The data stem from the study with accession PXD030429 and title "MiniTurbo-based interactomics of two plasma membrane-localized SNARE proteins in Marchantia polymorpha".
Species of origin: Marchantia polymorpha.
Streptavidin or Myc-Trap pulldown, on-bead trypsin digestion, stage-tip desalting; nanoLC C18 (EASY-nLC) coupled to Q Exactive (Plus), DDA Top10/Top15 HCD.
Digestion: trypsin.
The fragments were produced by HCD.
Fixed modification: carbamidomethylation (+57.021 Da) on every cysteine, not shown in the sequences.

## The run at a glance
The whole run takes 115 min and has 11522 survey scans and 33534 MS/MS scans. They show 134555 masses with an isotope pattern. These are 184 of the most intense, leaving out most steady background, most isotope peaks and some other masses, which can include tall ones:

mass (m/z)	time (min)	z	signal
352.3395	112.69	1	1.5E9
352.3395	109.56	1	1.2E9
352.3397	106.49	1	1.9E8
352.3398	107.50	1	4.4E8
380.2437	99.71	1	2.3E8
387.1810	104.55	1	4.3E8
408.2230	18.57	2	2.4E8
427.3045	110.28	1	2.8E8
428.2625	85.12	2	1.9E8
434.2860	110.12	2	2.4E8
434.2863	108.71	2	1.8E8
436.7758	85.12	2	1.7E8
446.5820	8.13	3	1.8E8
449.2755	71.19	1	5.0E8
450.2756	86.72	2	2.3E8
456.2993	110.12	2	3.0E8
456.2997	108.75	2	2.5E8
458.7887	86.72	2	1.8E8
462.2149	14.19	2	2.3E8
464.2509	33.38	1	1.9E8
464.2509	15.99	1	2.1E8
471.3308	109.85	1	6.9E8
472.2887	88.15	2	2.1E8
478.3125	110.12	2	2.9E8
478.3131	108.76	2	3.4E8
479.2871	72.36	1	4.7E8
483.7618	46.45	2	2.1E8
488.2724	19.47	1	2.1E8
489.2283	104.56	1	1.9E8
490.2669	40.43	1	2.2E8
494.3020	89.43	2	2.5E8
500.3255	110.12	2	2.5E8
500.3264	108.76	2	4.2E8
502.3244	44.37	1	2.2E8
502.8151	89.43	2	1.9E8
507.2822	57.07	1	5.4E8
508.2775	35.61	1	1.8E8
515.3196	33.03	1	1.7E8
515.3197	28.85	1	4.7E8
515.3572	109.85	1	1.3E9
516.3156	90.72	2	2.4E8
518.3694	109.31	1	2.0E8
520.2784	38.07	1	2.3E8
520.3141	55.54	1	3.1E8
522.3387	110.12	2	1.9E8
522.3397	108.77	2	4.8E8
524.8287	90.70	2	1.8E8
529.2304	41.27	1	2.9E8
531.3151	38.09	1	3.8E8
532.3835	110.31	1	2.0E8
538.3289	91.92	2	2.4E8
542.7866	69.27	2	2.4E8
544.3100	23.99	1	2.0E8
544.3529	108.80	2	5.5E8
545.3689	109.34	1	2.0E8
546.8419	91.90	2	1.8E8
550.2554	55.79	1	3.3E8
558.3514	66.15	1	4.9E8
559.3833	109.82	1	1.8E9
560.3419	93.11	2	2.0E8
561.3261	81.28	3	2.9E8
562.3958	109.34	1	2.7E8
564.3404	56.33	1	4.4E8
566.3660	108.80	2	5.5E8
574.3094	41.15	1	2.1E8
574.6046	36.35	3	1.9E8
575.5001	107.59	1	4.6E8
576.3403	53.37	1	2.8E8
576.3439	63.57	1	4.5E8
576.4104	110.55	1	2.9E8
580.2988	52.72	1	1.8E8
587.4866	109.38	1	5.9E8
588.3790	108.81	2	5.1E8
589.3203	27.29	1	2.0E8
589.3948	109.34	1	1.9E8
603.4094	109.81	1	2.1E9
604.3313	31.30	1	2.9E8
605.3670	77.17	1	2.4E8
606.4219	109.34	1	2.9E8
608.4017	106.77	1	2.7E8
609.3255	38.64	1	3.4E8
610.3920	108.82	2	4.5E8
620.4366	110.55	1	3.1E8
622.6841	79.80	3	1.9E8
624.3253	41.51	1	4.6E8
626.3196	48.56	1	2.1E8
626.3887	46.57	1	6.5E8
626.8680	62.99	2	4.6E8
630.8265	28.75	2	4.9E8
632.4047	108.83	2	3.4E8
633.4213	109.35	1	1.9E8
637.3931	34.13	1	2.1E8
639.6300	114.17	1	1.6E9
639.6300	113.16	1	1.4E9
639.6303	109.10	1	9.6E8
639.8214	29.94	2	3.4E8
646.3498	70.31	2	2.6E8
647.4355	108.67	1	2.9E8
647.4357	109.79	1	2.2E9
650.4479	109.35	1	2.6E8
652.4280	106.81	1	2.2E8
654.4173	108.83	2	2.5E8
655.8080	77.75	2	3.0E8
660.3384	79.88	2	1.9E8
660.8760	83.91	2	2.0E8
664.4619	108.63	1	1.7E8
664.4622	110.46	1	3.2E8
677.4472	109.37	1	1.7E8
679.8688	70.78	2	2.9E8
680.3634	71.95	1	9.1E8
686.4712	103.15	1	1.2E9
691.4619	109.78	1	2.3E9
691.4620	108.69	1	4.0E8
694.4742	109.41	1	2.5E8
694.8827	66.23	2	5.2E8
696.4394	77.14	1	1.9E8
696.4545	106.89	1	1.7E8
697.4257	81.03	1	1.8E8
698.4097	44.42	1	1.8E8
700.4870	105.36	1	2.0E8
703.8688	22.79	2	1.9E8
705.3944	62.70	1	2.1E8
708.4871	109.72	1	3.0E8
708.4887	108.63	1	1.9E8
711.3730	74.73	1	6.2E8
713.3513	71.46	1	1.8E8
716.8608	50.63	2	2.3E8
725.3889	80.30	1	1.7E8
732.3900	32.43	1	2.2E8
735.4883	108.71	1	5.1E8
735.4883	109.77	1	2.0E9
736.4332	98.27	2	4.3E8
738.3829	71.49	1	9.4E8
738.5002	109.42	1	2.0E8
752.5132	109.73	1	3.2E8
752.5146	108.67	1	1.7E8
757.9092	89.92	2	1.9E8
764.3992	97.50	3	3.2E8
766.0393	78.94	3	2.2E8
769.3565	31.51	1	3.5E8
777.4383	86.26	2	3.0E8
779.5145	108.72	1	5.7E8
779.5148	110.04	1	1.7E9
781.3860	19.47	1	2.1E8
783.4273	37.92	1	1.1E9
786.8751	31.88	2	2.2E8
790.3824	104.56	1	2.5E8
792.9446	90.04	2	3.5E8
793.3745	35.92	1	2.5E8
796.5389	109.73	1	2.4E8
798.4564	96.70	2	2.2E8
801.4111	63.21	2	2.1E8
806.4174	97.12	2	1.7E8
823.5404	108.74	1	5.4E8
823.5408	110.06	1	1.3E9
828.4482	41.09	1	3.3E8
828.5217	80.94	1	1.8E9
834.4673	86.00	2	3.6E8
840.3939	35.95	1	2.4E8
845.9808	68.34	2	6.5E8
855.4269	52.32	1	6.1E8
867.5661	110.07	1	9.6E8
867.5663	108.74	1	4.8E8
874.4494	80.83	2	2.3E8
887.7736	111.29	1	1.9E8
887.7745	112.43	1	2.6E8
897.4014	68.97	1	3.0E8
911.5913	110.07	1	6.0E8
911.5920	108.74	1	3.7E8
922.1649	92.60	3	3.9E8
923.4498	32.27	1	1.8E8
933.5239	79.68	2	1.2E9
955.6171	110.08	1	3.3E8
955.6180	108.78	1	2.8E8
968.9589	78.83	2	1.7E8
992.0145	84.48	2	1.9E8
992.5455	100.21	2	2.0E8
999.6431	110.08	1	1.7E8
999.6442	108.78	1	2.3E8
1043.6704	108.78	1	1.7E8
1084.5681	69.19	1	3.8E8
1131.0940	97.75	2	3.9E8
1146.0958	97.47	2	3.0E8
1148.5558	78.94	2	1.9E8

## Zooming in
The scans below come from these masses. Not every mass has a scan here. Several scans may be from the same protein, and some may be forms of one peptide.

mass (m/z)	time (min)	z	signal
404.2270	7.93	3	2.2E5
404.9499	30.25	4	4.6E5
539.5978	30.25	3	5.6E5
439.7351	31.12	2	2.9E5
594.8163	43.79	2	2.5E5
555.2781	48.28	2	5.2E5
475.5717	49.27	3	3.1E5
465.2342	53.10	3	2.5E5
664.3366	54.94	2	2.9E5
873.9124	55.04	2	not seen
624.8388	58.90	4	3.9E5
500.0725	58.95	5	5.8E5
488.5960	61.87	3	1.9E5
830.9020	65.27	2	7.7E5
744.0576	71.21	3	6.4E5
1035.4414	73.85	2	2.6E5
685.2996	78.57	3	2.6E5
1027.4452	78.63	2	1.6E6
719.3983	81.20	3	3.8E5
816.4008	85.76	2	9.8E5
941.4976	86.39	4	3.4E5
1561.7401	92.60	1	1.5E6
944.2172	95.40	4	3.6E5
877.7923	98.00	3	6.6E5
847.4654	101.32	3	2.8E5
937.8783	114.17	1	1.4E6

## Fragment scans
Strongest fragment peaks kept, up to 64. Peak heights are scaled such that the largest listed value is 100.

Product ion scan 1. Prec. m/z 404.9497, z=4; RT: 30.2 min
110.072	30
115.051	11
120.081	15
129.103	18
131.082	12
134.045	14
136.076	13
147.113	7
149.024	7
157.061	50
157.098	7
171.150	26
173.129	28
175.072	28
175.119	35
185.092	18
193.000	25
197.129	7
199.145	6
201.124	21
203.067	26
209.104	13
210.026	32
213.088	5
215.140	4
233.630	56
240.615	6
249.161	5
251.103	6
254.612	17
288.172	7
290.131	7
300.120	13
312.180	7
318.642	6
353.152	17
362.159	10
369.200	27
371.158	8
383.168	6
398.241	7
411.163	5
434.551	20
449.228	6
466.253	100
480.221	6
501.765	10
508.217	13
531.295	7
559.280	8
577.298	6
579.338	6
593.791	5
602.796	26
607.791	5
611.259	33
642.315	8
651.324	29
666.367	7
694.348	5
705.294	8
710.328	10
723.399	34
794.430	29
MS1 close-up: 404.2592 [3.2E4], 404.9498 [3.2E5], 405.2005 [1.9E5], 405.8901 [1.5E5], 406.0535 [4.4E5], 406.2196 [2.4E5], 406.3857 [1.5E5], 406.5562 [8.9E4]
Ion assignments:
* 110.072 = Imm-H
* 157.098 = internal-PS-CO
* 173.129 = a2
* 175.072 = internal-SD-CO
* 175.119 = y1
* 185.092 = internal-PS
* 201.124 = b2
* 203.067 = internal-SD
* 209.104 = internal-AH
* 213.088 = internal-DP
* 233.630 = y4++
* 300.120 = internal-SDP
* 312.180 = y2
* 369.200 = y3
* 371.158 = internal-PSDA
* 411.163 = internal-SDAH
* 434.551 = y13+++
* 449.228 = y4-NH3
* 466.253 = y4
* 501.765 = y10++
* 508.217 = internal-PSDAH
* 559.280 = y11++
* 579.338 = y5
* 593.791 = y12-H2O++
* 602.796 = y12++
* 642.315 = y13-H2O++
* 651.324 = y13++
* 666.367 = y6
* 794.430 = y8
Putative peptide: ISDPSDAHAGSLPGHR (near certain)
Source protein: Peroxiredoxin-like 2A (Mp_3g23520, A0AAF6B405)

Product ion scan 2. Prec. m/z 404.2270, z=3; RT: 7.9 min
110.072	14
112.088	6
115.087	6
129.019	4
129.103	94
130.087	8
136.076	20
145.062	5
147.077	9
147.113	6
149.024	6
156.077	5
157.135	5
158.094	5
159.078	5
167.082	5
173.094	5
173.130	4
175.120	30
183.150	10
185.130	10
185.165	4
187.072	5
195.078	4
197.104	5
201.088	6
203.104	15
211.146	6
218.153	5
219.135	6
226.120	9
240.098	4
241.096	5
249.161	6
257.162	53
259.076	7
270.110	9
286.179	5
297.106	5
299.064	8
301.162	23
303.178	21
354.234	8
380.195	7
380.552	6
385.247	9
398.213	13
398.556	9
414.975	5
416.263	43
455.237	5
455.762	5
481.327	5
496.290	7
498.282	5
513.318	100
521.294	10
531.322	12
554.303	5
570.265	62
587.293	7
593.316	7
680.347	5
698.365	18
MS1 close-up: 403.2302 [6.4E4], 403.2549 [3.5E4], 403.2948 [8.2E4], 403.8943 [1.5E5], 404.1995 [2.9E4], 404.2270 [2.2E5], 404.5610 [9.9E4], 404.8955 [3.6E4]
Ion assignments:
* 112.088 = Imm-R-NH3
* 145.062 = b2
* 158.094 = y1-NH3
* 175.120 = y1
* 183.150 = internal-PL-CO
* 211.146 = internal-PL
* 257.162 = y4++
* 270.110 = internal-PGD
* 301.162 = b3
* 303.178 = y2
* 398.213 = b4
* 398.556 = prec-NH3+++
* 416.263 = y3
* 455.237 = b5
* 455.762 = y8++
* 496.290 = y4-NH3
* 513.318 = y4
* 570.265 = b6
* 680.347 = b7-H2O
* 698.365 = b7
Putative peptide: SGRPGDKPLQR (near certain)
Source protein: C2H2-type domain-containing protein (AXG93_2035s1720, A0A176VPE9)

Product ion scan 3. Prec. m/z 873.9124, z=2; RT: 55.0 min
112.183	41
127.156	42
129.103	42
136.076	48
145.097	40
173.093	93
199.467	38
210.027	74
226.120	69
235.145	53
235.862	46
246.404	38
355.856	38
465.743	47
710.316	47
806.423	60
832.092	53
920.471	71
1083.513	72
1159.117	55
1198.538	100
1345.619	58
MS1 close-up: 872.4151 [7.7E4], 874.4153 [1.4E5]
Ion assignments:
* 129.103 = y1-H2O
* 136.076 = Imm-Y
* 145.097 = a2
* 173.093 = b2
* 226.120 = b3-H2O
* 806.423 = y8
* 920.471 = y9
* 1083.513 = y10
* 1198.538 = y11
* 1345.619 = y12
Putative peptide: ATATGFDYNTTGEGTIK (very likely)
Source protein: Peroxiredoxin-like 2A (Mp_3g23520, A0AAF6B405)

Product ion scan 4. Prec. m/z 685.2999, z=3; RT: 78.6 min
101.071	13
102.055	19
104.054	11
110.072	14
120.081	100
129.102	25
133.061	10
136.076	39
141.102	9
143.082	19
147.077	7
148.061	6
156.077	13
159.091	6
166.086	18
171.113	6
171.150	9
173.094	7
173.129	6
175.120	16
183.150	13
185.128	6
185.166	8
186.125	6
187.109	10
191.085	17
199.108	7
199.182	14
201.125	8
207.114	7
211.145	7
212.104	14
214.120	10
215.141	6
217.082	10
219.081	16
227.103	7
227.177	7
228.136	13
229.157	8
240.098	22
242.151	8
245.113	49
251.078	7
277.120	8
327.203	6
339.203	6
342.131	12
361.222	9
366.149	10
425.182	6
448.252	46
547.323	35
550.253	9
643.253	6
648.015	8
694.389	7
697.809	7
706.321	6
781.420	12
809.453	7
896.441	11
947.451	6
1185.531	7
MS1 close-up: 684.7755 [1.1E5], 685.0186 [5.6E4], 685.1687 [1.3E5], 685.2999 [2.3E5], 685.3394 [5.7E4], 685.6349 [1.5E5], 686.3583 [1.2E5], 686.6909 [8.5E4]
Ion assignments:
* 102.055 = Imm-E
* 104.054 = Imm-M
* 120.081 = Imm-F
* 136.076 = Imm-Y
* 175.120 = y1
* 187.109 = internal-VS
* 191.085 = a2
* 199.108 = internal-PE-CO
* 212.104 = internal-NP
* 219.081 = b2
* 227.103 = internal-PE
* 342.131 = internal-PED
* 361.222 = y3
* 366.149 = b3
* 425.182 = internal-FYN
* 448.252 = y4
* 547.323 = y5
* 643.253 = b5
* 694.389 = y6
* 697.809 = y13-NH3++
* 706.321 = y13++
* 781.420 = y7
* 896.441 = y8
* 1185.531 = y11
Putative peptide: SMFYNPEDSSDSFVSVSR (near certain)
Source protein: C2H2-type domain-containing protein (AXG93_2035s1720, A0A176VPE9)

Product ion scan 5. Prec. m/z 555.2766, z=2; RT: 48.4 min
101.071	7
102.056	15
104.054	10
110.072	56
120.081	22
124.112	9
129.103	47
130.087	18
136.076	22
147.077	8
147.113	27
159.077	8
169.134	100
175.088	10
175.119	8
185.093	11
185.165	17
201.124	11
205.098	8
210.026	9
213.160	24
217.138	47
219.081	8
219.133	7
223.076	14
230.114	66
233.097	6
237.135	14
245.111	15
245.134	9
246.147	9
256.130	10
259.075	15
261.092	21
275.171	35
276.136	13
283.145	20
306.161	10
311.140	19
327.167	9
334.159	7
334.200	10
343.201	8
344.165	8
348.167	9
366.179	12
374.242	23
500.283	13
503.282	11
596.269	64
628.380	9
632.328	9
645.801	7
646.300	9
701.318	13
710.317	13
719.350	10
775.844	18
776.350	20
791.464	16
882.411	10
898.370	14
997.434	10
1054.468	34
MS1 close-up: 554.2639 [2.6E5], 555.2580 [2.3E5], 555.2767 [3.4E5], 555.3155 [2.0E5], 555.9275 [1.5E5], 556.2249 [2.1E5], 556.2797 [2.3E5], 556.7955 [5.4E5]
Ion assignments: no assignments
Putative peptide: no peptide assigned
Seems to contain ions of: LMEVHGDYSEEVGAK, 3+, precursor 555.26. Ions: y1 147.113, b2 245.134, y3 275.171, y4 374.242, y5 503.282, y6 632.328, y10 1054.468

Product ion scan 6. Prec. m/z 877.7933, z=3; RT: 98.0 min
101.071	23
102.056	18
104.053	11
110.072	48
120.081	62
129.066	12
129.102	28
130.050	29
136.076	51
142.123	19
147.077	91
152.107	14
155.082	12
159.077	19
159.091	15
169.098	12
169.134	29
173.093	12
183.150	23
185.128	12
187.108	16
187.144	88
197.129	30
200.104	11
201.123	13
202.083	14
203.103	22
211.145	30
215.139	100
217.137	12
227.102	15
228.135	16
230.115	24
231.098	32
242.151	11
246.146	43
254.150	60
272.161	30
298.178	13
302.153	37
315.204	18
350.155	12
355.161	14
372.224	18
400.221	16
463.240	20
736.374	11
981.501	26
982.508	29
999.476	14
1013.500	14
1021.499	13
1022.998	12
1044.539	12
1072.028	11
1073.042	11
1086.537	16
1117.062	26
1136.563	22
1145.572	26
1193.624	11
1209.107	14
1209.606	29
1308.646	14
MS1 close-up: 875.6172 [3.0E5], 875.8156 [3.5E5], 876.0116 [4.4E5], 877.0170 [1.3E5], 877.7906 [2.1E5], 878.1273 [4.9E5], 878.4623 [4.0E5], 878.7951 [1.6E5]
Ion assignments: no assignments
Putative peptide: no peptide assigned

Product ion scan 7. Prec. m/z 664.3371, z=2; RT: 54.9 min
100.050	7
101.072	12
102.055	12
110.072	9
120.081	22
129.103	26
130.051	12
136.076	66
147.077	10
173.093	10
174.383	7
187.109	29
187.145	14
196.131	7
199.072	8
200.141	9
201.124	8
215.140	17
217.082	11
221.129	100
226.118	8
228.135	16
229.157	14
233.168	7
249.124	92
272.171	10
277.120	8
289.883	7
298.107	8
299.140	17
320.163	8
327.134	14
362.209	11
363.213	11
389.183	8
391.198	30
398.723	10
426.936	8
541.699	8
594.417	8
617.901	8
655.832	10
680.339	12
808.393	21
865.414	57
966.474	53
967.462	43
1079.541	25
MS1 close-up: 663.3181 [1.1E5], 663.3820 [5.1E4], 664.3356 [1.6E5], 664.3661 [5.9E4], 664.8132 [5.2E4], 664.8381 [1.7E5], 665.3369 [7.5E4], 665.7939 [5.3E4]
Ion assignments:
* 120.081 = Imm-F
* 136.076 = Imm-Y
* 187.145 = internal-LT-CO
* 215.140 = internal-LT
* 221.129 = a2
* 249.124 = b2
* 272.171 = y2
* 362.209 = b3
* 655.832 = prec-NH3++
* 680.339 = y6
* 808.393 = y8
* 865.414 = y9
* 966.474 = y10
* 1079.541 = y11
Putative peptide: TFLTGGASGTYPR (near certain)
Source protein: C2H2-type domain-containing protein (AXG93_2035s1720, A0A176VPE9)

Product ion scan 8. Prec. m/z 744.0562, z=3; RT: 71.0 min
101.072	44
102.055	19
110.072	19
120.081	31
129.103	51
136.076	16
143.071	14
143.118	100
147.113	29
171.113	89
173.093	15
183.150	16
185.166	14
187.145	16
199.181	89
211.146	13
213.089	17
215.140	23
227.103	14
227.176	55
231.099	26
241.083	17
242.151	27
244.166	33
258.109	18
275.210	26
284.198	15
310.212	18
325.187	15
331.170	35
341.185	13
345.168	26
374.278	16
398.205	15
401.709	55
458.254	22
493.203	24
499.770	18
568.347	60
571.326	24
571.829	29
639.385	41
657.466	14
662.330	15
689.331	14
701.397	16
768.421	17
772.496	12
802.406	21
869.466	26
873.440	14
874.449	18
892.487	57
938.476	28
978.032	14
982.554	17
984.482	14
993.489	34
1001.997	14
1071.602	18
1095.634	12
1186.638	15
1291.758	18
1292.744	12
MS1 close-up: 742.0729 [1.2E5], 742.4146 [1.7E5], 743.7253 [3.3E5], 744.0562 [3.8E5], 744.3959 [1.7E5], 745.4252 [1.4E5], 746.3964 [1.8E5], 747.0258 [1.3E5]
Ion assignments:
* 101.072 = Imm-Q
* 102.055 = Imm-E
* 129.103 = y1-H2O
* 147.113 = y1
* 199.181 = a2
* 227.176 = b2
* 275.210 = y2
* 284.198 = internal-GLL
* 374.278 = y3
* 657.466 = y6
* 772.496 = y7
* 873.440 = y17++
* 993.489 = y19-NH3++
* 1001.997 = y19++
* 1071.602 = y11
* 1186.638 = y12
Putative peptide: ILQEETDTLDGNGADGLLVKK via the M+1 peak (likely) / ILQ(+0.98)EETDTLDGNGADGLLVKK (long shot)
Source protein: C2H2-type domain-containing protein (AXG93_2035s1720, A0A176VPE9)

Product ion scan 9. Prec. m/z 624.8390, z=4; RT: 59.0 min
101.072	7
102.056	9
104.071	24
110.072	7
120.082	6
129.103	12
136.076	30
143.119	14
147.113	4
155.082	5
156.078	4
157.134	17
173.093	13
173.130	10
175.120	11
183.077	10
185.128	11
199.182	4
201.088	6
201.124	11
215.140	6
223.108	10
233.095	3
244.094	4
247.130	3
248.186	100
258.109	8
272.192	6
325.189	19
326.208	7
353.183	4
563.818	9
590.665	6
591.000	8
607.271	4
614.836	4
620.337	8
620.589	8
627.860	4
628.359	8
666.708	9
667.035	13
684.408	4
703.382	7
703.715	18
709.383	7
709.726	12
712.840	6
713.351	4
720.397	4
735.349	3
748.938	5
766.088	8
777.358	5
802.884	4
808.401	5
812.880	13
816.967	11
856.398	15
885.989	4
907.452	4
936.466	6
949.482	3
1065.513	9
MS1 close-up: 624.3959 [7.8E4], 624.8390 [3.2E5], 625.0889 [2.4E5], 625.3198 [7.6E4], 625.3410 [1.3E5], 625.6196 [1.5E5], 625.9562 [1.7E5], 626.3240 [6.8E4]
Ion assignments:
* 101.072 = Imm-Q
* 102.056 = a1
* 110.072 = Imm-H
* 173.093 = a2
* 175.120 = y1
* 183.077 = b2-H2O
* 201.088 = b2
* 258.109 = b3
* 272.192 = y4++
* 353.183 = b4-H2O
* 563.818 = y9++
* 590.665 = y14+++
* 591.000 = y14+++ 13C
* 620.337 = prec-H2O++++
* 620.589 = prec-NH3++++
* 627.860 = y10++
* 628.359 = y15+++
* 666.708 = y16+++
* 684.408 = y11++
* 709.383 = y17+++
* 766.088 = y19+++
* 816.967 = y13++
Putative peptide: EAGIQDIHHQIKPEEVELVRR (near certain)
Source protein: Elongator complex protein 3 (AXG93_3309s1260, A0A176W4J5)

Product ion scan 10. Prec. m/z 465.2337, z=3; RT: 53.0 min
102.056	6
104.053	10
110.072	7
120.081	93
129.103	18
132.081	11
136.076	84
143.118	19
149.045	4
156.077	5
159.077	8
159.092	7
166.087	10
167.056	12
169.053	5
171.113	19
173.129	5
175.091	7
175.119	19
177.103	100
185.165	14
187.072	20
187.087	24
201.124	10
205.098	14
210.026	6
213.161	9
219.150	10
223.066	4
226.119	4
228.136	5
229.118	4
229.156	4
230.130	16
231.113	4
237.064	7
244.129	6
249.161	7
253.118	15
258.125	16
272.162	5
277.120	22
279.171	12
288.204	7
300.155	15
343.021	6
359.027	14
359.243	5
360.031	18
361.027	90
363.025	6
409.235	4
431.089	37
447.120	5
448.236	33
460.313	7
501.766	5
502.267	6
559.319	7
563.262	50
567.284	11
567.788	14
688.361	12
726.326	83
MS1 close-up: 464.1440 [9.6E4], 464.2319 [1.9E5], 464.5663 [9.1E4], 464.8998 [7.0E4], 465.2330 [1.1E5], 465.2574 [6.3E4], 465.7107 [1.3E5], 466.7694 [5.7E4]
Ion assignments:
* 102.056 = Imm-E
* 104.053 = Imm-M
* 159.092 = Imm-W
* 175.119 = y1
* 230.130 = a2
* 258.125 = b2
* 288.204 = y2
* 359.243 = y3
* 501.766 = y9++
* 502.267 = y9++ 13C
* 559.319 = y5
* 567.284 = y10++
* 567.788 = y10++ 13C
* 688.361 = y6
Putative peptide: AWMADKEAEALR via the M+3 peak (very likely)
Source protein: C2H2-type domain-containing protein (AXG93_2035s1720, A0A176VPE9)

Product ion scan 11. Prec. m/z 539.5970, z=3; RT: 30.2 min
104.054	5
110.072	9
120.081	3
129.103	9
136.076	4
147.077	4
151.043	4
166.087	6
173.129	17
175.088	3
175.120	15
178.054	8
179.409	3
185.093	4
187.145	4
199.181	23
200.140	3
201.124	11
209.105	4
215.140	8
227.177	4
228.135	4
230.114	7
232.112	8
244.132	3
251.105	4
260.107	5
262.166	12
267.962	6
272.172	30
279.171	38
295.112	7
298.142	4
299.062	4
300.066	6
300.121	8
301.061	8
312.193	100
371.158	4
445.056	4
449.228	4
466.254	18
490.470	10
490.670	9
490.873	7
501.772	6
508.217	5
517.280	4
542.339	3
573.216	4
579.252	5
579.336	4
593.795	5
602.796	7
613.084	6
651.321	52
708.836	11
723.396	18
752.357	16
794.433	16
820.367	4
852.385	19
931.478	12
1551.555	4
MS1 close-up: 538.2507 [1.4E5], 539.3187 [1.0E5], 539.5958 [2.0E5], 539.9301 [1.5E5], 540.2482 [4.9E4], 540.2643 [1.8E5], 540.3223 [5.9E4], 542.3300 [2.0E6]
Same neutral mass as scan 1, at another charge and at about the same time. The peaks in common include scan 1's b2, y1, y4, y5, y8, y10++, y12++ and y13++.
Ion assignments:
* 110.072 = Imm-H
* 173.129 = a2
* 175.120 = y1
* 201.124 = b2
* 298.142 = b3-H2O
* 300.121 = internal-SDP
* 371.158 = internal-PSDA
* 449.228 = y4-NH3
* 466.254 = y4
* 501.772 = y10++
* 508.217 = internal-PSDAH
* 579.252 = internal-PSDAHA
* 579.336 = y5
* 593.795 = y12-H2O++
* 602.796 = y12++
* 651.321 = y13++
* 708.836 = y14++
* 723.396 = y7
* 752.357 = y15++
* 794.433 = y8
* 931.478 = y9
Putative peptide: ISDPSDAHAGSLPGHR (near certain)
Source protein: Peroxiredoxin-like 2A (Mp_3g23520, A0AAF6B405)

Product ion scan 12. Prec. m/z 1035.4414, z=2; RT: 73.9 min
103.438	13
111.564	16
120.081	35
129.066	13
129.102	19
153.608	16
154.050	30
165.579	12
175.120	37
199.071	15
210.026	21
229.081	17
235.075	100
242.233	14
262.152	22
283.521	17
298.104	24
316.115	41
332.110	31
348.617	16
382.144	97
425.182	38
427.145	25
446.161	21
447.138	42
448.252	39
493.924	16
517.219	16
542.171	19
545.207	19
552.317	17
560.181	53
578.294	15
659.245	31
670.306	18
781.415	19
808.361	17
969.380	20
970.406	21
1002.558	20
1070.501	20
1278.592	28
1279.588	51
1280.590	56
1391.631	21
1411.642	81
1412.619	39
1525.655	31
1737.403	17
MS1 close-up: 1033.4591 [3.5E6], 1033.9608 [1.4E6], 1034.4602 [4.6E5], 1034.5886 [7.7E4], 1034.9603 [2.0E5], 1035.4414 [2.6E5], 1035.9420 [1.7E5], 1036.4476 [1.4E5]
Compared with scan 4, the neutral mass is about 15.99 Da heavier. Recurring here: that scan's y1, y4 and y7. Moved by the same mass: that scan's b2 to 235.075, b3 to 382.144, b5 to 659.245.
Ion assignments:
* 120.081 = Imm-F
* 175.120 = y1
* 235.075 = b2
* 262.152 = y2
* 332.110 = internal-EDS
* 382.144 = b3
* 425.182 = internal-FYN
* 448.252 = y4
* 545.207 = b4
* 659.245 = b5
* 781.415 = y7
* 1070.501 = y10
* 1411.642 = y13
* 1525.655 = y14
Putative peptide: SM(+15.99)FYNPEDSSDSFVSVSR (near certain)
Source protein: C2H2-type domain-containing protein (AXG93_2035s1720, A0A176VPE9)

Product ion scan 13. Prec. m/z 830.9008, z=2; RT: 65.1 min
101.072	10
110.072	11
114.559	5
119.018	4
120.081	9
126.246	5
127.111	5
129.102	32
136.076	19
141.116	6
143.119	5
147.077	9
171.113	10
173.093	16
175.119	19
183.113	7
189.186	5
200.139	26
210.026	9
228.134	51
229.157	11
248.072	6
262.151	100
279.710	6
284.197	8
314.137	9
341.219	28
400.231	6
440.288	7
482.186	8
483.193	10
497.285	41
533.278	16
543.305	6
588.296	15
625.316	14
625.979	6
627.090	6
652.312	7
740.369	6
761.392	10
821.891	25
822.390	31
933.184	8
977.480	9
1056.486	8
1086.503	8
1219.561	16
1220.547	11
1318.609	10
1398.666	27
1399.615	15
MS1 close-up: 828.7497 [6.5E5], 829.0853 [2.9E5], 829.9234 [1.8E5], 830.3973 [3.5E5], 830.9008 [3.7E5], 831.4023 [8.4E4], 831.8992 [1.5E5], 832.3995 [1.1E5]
Ion assignments:
* 101.072 = Imm-Q
* 175.119 = y1
* 200.139 = a2
* 228.134 = b2
* 262.151 = y2
* 533.278 = y4
* 652.312 = y11++
* 761.392 = y6
* 821.891 = prec-NH3++
* 822.390 = prec-NH3++ 13C
* 1086.503 = y9-NH3
* 1398.666 = b12
Putative peptide: NLEEAVQDIDRDSR via the M+1 peak (likely)
Source protein: C2H2-type domain-containing protein (AXG93_2035s1720, A0A176VPE9), if the peptide is right

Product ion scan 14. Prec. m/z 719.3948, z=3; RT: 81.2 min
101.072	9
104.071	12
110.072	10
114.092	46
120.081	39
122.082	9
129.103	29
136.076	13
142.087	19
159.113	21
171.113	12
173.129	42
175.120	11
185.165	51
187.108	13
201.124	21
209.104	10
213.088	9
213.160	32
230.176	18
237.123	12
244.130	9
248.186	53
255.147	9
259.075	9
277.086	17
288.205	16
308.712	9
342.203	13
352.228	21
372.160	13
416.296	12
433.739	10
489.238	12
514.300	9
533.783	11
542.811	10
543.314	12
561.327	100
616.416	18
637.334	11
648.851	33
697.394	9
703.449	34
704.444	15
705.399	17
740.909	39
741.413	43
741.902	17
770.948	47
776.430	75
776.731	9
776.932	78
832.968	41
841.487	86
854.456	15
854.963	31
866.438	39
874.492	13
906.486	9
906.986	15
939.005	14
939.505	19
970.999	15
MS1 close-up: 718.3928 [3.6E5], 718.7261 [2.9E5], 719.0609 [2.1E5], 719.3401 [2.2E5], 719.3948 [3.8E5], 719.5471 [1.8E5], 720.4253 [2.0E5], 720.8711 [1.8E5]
Ion assignments:
* 175.120 = y1
* 185.165 = a2
* 213.160 = b2
* 255.147 = y2-NH3
* 342.203 = b3
* 489.238 = b4
* 542.811 = y9++
* 543.314 = y9++ 13C
* 648.851 = y11++
* 705.399 = y12++
* 740.909 = y13++
* 741.413 = y13++ 13C
* 776.430 = y14++
* 776.932 = y14++ 13C
* 832.968 = y15++
* 874.492 = y16-CH4SO++
* 906.486 = y16++
* 906.986 = y16++ 13C
* 939.005 = y17-CH4SO++
* 939.505 = y17-CH4SO++ 13C
* 970.999 = y17++
Putative peptide: LVEM(+15.99)IAALPDSERDLVLPR via the M+3 peak (near certain)
Source protein: Elongator complex protein 3 (AXG93_3309s1260, A0A176W4J5)

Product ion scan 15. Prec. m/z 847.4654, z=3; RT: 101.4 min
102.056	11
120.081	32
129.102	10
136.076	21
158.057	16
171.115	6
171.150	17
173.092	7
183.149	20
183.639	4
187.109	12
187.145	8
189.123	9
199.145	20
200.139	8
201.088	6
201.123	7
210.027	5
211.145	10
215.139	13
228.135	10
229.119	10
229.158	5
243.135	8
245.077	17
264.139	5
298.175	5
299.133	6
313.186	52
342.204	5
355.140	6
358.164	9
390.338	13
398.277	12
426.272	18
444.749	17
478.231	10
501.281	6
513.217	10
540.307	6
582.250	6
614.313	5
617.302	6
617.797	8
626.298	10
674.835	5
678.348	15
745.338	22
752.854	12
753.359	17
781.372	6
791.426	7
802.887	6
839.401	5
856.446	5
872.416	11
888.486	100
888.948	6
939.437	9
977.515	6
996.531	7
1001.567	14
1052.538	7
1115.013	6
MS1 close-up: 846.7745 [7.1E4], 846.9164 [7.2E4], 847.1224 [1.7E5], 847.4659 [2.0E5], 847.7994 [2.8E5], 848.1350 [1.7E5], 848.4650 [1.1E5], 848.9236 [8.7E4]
Ion assignments:
* 102.056 = Imm-E
* 129.102 = y1-H2O
* 171.150 = a2
* 199.145 = b2
* 200.139 = y2-H2O
* 201.123 = y2-NH3
* 298.175 = internal-PIS
* 299.133 = internal-PNS
* 313.186 = b3
* 342.204 = internal-ILD
* 398.277 = a4
* 426.272 = b4
* 444.749 = y8++
* 478.231 = y4
* 501.281 = y9++
* 678.348 = y6
* 791.426 = y7
* 888.486 = y8
* 1001.567 = y9
* 1052.538 = b10-NH3
Putative peptide: VVNIPNSMTILDELLPISIEMAK (very likely)
Source protein: RmlD-like substrate binding domain-containing protein (AXG93_891s1020, A0A176VK98)

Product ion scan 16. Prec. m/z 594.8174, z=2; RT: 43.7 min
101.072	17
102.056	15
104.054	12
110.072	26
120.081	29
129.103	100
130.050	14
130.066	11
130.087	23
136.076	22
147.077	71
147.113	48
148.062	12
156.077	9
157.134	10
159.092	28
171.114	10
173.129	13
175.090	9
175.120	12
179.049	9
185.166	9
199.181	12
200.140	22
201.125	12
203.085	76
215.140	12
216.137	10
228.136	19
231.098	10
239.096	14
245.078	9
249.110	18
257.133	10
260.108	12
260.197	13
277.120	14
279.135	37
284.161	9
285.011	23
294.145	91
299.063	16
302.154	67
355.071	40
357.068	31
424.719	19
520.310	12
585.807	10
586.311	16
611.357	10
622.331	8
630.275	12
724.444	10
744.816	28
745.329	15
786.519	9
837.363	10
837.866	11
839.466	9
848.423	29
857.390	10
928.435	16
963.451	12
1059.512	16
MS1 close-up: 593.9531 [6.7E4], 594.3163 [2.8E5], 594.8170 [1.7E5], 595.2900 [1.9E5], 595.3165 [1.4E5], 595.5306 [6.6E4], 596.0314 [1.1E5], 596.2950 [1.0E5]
Ion assignments:
* 129.103 = y1-H2O
* 130.087 = y1-NH3
* 147.113 = y1
* 260.197 = y2
* 585.807 = prec-NH3++
* 586.311 = prec-NH3++ 13C
* 630.275 = b6
* 857.390 = b8
* 928.435 = b9
* 1059.512 = y10
Putative peptide: KGDDVDLNALK via the M+1 peak (likely)
Source protein: Elongator complex protein 3 (AXG93_3309s1260, A0A176W4J5), if the peptide is right

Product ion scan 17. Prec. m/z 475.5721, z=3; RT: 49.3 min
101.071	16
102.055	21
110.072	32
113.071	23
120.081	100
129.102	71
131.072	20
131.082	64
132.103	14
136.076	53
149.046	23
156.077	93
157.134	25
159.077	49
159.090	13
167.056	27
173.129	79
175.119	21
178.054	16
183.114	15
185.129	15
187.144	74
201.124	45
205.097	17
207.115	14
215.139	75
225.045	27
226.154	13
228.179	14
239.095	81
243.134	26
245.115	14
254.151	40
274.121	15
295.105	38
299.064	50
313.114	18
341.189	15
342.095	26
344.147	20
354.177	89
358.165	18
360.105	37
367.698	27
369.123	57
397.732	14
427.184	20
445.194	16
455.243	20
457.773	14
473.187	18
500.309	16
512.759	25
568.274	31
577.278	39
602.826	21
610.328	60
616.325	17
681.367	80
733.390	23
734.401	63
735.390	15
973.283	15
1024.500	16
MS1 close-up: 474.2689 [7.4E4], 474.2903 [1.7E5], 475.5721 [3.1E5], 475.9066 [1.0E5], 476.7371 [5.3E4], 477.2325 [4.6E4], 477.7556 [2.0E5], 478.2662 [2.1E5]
Ion assignments:
* 102.055 = Imm-E
* 110.072 = Imm-H
* 131.082 = a2
* 156.077 = y1
* 159.077 = b2
* 254.151 = b3-H2O
* 341.189 = y7++
* 342.095 = internal-EDD-H2O
* 344.147 = internal-DDI
* 354.177 = y3
* 360.105 = internal-EDD
* 397.732 = y8++
* 445.194 = internal-SLED
* 455.243 = y9++
* 473.187 = internal-LEDD
* 512.759 = y10++
* 568.274 = y11-H2O++
* 577.278 = y11++
* 610.328 = y6
* 681.367 = y7
* 1024.500 = y10
Putative peptide: ASLEDDIAGAKPTH (near certain)
Source protein: RmlD-like substrate binding domain-containing protein (AXG93_891s1020, A0A176VK98)

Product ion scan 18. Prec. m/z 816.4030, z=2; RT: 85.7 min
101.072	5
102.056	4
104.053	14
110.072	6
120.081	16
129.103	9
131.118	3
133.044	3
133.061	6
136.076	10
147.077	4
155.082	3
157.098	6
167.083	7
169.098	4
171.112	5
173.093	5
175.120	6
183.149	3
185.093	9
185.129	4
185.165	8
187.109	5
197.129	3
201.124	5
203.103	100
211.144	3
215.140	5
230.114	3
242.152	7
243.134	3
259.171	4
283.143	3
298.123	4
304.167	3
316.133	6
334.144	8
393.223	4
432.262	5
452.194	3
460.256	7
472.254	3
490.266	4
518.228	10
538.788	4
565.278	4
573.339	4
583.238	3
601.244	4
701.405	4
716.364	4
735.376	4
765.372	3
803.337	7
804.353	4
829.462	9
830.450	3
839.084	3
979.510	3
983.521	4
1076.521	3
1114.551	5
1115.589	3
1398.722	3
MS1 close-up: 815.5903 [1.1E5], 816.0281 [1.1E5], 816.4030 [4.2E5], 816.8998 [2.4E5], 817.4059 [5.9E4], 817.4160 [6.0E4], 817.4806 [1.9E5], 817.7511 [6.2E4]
Ion assignments:
* 101.072 = Imm-Q
* 104.053 = Imm-M
* 120.081 = Imm-F
* 155.082 = internal-PG
* 185.093 = y2-H2O
* 185.129 = b2
* 203.103 = y2
* 242.152 = internal-IQ
* 283.143 = internal-QPG
* 316.133 = y3-H2O
* 334.144 = y3
* 432.262 = a5
* 460.256 = b5
* 518.228 = y5
* 573.339 = b6
* 601.244 = internal-PGMPSM
* 701.405 = b7
* 803.337 = y8
* 829.462 = b8
* 983.521 = b10
* 1114.551 = b11
Putative peptide: ALAGFIQQPGMPSMPS (near certain)
Source protein: C2H2-type domain-containing protein (AXG93_2035s1720, A0A176VPE9)

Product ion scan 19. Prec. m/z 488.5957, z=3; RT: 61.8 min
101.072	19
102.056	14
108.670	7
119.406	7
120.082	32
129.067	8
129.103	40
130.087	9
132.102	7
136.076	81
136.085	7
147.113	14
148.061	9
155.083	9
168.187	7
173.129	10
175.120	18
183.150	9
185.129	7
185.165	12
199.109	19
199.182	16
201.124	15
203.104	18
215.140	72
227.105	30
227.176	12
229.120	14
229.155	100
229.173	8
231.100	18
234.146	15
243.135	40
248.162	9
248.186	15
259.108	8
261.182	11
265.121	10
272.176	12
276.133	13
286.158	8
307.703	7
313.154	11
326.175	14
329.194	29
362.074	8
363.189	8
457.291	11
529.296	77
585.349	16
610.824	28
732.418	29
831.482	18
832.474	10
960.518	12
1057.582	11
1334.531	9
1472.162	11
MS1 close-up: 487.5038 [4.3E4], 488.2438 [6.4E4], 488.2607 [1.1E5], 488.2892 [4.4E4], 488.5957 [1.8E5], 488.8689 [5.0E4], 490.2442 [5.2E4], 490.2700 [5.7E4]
Ion assignments:
* 101.072 = Imm-Q
* 102.056 = Imm-E
* 120.082 = Imm-F
* 136.076 = Imm-Y
* 155.083 = internal-PG
* 175.120 = y1
* 199.109 = internal-PE-CO
* 201.124 = internal-EV-CO
* 215.140 = a2
* 227.105 = internal-PE
* 229.120 = internal-EV
* 243.135 = b2
* 276.133 = internal-FQ
* 326.175 = internal-PEV
* 329.194 = y3
* 457.291 = y4
* 529.296 = y9++
* 585.349 = y5
* 610.824 = y10++
* 732.418 = y6
* 831.482 = y7
* 960.518 = y8
* 1057.582 = y9
Putative peptide: IEYPEVFQKPGR via the M+1 peak (near certain)
Source protein: C2H2-type domain-containing protein (AXG93_2035s1720, A0A176VPE9)

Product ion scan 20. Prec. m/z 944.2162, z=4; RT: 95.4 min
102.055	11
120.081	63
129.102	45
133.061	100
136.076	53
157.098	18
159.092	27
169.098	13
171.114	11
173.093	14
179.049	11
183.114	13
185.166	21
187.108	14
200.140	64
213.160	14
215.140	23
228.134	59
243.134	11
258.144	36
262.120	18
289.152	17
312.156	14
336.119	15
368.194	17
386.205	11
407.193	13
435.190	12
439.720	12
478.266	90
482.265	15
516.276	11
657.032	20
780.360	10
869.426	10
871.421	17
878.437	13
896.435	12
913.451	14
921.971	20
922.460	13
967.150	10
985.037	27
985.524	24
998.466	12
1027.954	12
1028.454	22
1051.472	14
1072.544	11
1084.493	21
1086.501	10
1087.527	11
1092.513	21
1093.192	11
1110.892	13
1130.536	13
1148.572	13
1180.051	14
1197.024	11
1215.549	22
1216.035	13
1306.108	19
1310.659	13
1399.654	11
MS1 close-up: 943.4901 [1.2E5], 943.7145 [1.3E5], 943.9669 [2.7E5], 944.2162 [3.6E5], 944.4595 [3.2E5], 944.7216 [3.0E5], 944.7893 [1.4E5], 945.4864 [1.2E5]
Ion assignments:
* 102.055 = Imm-E
* 120.081 = Imm-F
* 129.102 = y1-H2O
* 136.076 = Imm-Y
* 159.092 = Imm-W
* 200.140 = a2
* 228.134 = b2
* 312.156 = b3-NH3
* 368.194 = b4-H2O
* 386.205 = b4
* 478.266 = y4
* 482.265 = b5-NH3
* 869.426 = y7
* 896.435 = y14++
* 998.466 = y8
* 1086.501 = y17++
* 1148.572 = y29+++
* 1306.108 = y22++
Putative peptide: NLTGIWNFTNPGVVSHNEILEM(+15.99)YKEYIDPSFK via the M+2 peak (toss-up) / NLTGIWNFTNPGVVSHN(+0.98)EILEM(+15.99)YKEYIDPSFK via the M+1 peak (long shot)
Source protein: RmlD-like substrate binding domain-containing protein (AXG93_891s1020, A0A176VK98)

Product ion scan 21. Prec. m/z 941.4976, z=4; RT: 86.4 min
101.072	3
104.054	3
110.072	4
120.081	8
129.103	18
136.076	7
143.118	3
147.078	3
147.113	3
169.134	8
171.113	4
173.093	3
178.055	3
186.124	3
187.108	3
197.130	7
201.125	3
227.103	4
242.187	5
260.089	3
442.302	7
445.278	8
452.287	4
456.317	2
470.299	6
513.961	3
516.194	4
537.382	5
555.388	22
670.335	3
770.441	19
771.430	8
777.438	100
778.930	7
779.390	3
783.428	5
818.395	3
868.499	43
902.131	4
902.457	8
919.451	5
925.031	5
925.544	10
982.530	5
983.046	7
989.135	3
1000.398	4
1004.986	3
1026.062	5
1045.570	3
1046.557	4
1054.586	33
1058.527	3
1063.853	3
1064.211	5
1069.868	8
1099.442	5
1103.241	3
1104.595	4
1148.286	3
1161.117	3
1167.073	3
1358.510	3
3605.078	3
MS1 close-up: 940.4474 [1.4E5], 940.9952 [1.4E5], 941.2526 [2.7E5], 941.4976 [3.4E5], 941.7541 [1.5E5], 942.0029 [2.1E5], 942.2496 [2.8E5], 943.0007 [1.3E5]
Ion assignments:
* 101.072 = Imm-Q
* 120.081 = Imm-F
* 129.103 = y1-H2O
* 147.113 = y1
* 169.134 = b3-H2O++
* 242.187 = b2
* 260.089 = internal-SDG
* 442.302 = internal-KLTV
* 445.278 = y4
* 456.317 = b4
* 513.961 = y14+++
* 516.194 = internal-PESSD
* 537.382 = b5-H2O
* 555.388 = b5
* 770.441 = y14++
* 925.031 = y17++
* 1004.986 = b20-H2O++
* 1026.062 = y19++
* 1045.570 = y20-H2O++
* 1054.586 = y20++
* 1069.868 = y31+++
Putative peptide: LKLTVPESSDGPSEN(+0.98)VGSDLPVPVVRPNLGFDQGLK via the M+1 peak (toss-up) / LKLTVPESSDGPSENVGSDLPVPVVRPNLGFDQGLK via the M+2 peak (long shot)
Source protein: C2H2-type domain-containing protein (AXG93_2035s1720, A0A176VPE9)

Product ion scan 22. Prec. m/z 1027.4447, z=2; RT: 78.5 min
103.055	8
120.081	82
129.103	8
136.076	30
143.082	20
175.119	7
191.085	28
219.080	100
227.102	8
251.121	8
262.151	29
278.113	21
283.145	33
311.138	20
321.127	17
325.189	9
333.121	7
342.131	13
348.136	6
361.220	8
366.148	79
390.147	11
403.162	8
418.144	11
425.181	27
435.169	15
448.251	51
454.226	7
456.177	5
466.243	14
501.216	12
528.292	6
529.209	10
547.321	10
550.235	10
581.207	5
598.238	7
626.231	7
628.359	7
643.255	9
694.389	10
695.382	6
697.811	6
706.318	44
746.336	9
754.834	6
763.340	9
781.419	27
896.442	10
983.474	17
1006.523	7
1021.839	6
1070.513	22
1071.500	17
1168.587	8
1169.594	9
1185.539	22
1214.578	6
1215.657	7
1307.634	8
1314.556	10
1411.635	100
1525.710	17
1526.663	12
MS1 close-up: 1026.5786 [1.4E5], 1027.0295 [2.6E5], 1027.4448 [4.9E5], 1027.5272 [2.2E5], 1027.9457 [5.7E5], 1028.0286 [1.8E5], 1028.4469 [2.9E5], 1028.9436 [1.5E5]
The same neutral mass as scan 4, at another charge and at about the same time. Shared peaks include that scan's y3, y4, y5, y6, y7, y8, y11 and y13++.
Ion assignments:
* 120.081 = Imm-F
* 136.076 = Imm-Y
* 175.119 = y1
* 191.085 = a2
* 219.080 = b2
* 227.102 = internal-PE
* 262.151 = y2
* 278.113 = internal-YN
* 283.145 = internal-FY-CO
* 311.138 = internal-FY
* 342.131 = internal-PED
* 348.136 = b3-H2O
* 361.220 = y3
* 366.148 = b3
* 425.181 = internal-FYN
* 448.251 = y4
* 501.216 = a4
* 529.209 = b4
* 547.321 = y5
* 626.231 = b5-NH3
* 643.255 = b5
* 694.389 = y6
* 697.811 = y13-NH3++
* 706.318 = y13++
* 754.834 = y14-NH3++
* 763.340 = y14++
* 781.419 = y7
* 896.442 = y8
* 983.474 = y9
* 1070.513 = y10
* 1185.539 = y11
* 1411.635 = y13
Putative peptide: SMFYNPEDSSDSFVSVSR (near certain)
Source protein: C2H2-type domain-containing protein (AXG93_2035s1720, A0A176VPE9)

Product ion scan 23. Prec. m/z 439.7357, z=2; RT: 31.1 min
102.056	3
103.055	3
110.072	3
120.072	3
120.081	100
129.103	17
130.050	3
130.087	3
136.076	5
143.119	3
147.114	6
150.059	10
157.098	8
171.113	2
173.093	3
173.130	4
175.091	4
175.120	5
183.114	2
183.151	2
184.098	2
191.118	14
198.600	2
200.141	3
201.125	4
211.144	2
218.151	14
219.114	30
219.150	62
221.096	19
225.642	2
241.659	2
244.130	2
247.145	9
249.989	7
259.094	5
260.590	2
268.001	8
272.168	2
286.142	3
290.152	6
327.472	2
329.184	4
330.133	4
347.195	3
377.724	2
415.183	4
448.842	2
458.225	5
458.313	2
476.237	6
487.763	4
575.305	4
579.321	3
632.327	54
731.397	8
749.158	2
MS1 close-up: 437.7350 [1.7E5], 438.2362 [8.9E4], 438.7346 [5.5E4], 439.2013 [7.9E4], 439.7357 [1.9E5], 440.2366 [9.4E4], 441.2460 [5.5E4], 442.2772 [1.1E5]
Ion assignments:
* 102.056 = Imm-E
* 120.081 = Imm-F
* 129.103 = y1-H2O
* 130.087 = y1-NH3
* 147.114 = y1
* 157.098 = internal-VG
* 200.141 = y2-H2O
* 201.125 = y2-NH3
* 218.151 = y2
* 219.150 = a2
* 247.145 = b2
* 259.094 = internal-EE
* 286.142 = internal-GVE
* 329.184 = y3-H2O
* 330.133 = internal-EEA
* 347.195 = y3
* 415.183 = internal-GVEE
* 458.225 = y4-H2O
* 476.237 = y4
* 575.305 = y5
* 632.327 = y6
* 731.397 = y7
Putative peptide: FVGVEEAK (near certain)
Source protein: Rhodanese domain-containing protein (AXG93_2175s1820, A0A176W6B4)

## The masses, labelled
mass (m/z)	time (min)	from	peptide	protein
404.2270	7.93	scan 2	SGRPGDKPLQR	C2H2-type domain-containing protein (A0A176VPE9)
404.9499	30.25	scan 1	ISDPSDAHAGSLPGHR	Peroxiredoxin-like 2A (A0AAF6B405)
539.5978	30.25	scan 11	ISDPSDAHAGSLPGHR	Peroxiredoxin-like 2A (A0AAF6B405)
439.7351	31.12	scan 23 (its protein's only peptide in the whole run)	FVGVEEAK	Rhodanese domain-containing protein (A0A176W6B4) (rests on one peptide)
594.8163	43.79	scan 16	KGDDVDLNALK via the M+1 peak (uncertain)	Elongator complex protein 3 (A0A176W4J5), if the peptide is right
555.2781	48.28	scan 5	no label	-
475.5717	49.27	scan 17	ASLEDDIAGAKPTH	RmlD-like substrate binding domain-containing protein (A0A176VK98)
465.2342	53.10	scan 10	AWMADKEAEALR via the M+3 peak	C2H2-type domain-containing protein (A0A176VPE9)
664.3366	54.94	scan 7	TFLTGGASGTYPR	C2H2-type domain-containing protein (A0A176VPE9)
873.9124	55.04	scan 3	ATATGFDYNTTGEGTIK	Peroxiredoxin-like 2A (A0AAF6B405)
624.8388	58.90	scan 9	EAGIQDIHHQIKPEEVELVRR	Elongator complex protein 3 (A0A176W4J5)
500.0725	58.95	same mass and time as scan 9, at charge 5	EAGIQDIHHQIKPEEVELVRR	Elongator complex protein 3 (A0A176W4J5)
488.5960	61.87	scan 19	IEYPEVFQKPGR via the M+1 peak	C2H2-type domain-containing protein (A0A176VPE9)
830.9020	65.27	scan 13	NLEEAVQDIDRDSR via the M+1 peak (uncertain)	C2H2-type domain-containing protein (A0A176VPE9), if the peptide is right
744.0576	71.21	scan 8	ILQEETDTLDGNGADGLLVKK via the M+1 peak (uncertain)	C2H2-type domain-containing protein (A0A176VPE9)
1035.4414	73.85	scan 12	SM(+15.99)FYNPEDSSDSFVSVSR	C2H2-type domain-containing protein (A0A176VPE9)
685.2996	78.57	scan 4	SMFYNPEDSSDSFVSVSR	C2H2-type domain-containing protein (A0A176VPE9)
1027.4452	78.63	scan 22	SMFYNPEDSSDSFVSVSR	C2H2-type domain-containing protein (A0A176VPE9)
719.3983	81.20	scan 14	LVEM(+15.99)IAALPDSERDLVLPR via the M+3 peak	Elongator complex protein 3 (A0A176W4J5)
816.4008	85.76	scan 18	ALAGFIQQPGMPSMPS	C2H2-type domain-containing protein (A0A176VPE9)
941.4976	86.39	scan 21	LKLTVPESSDGPSEN(+0.98)VGSDLPVPVVRPNLGFDQGLK via the M+1 peak (uncertain)	C2H2-type domain-containing protein (A0A176VPE9)
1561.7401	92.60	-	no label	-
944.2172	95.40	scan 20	NLTGIWNFTNPGVVSHNEILEM(+15.99)YKEYIDPSFK via the M+2 peak (uncertain)	RmlD-like substrate binding domain-containing protein (A0A176VK98)
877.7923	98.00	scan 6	no label	-
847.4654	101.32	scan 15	VVNIPNSMTILDELLPISIEMAK	RmlD-like substrate binding domain-containing protein (A0A176VK98)
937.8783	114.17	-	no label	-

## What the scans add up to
- Scans 1, 3 and 11: 2 peptides of Peroxiredoxin-like 2A (Mp_3g23520, A0AAF6B405). These scans cover residues 141-156 and 356-372 of its 440 residues.
- Scans 2, 4, 7, 8, 10, 12, 18, 19, 21 and 22: 8 peptides of C2H2-type domain-containing protein (AXG93_2035s1720, A0A176VPE9). These scans cover residues 366-376, 551-566, 604-616, 648-659, 797-814, 905-916, 1171-1206 and 1280-1300 of its 1602 residues. Scan 13 may belong here too.
- Scans 9 and 14: 2 peptides of Elongator complex protein 3 (AXG93_3309s1260, A0A176W4J5). These scans cover residues 84-102 and 432-452 of its 575 residues. Scan 16 may belong here too.
- Scans 15, 17 and 20: 3 peptides of RmlD-like substrate binding domain-containing protein (AXG93_891s1020, A0A176VK98). These scans cover residues 47-60, 187-209 and 211-242 of its 298 residues.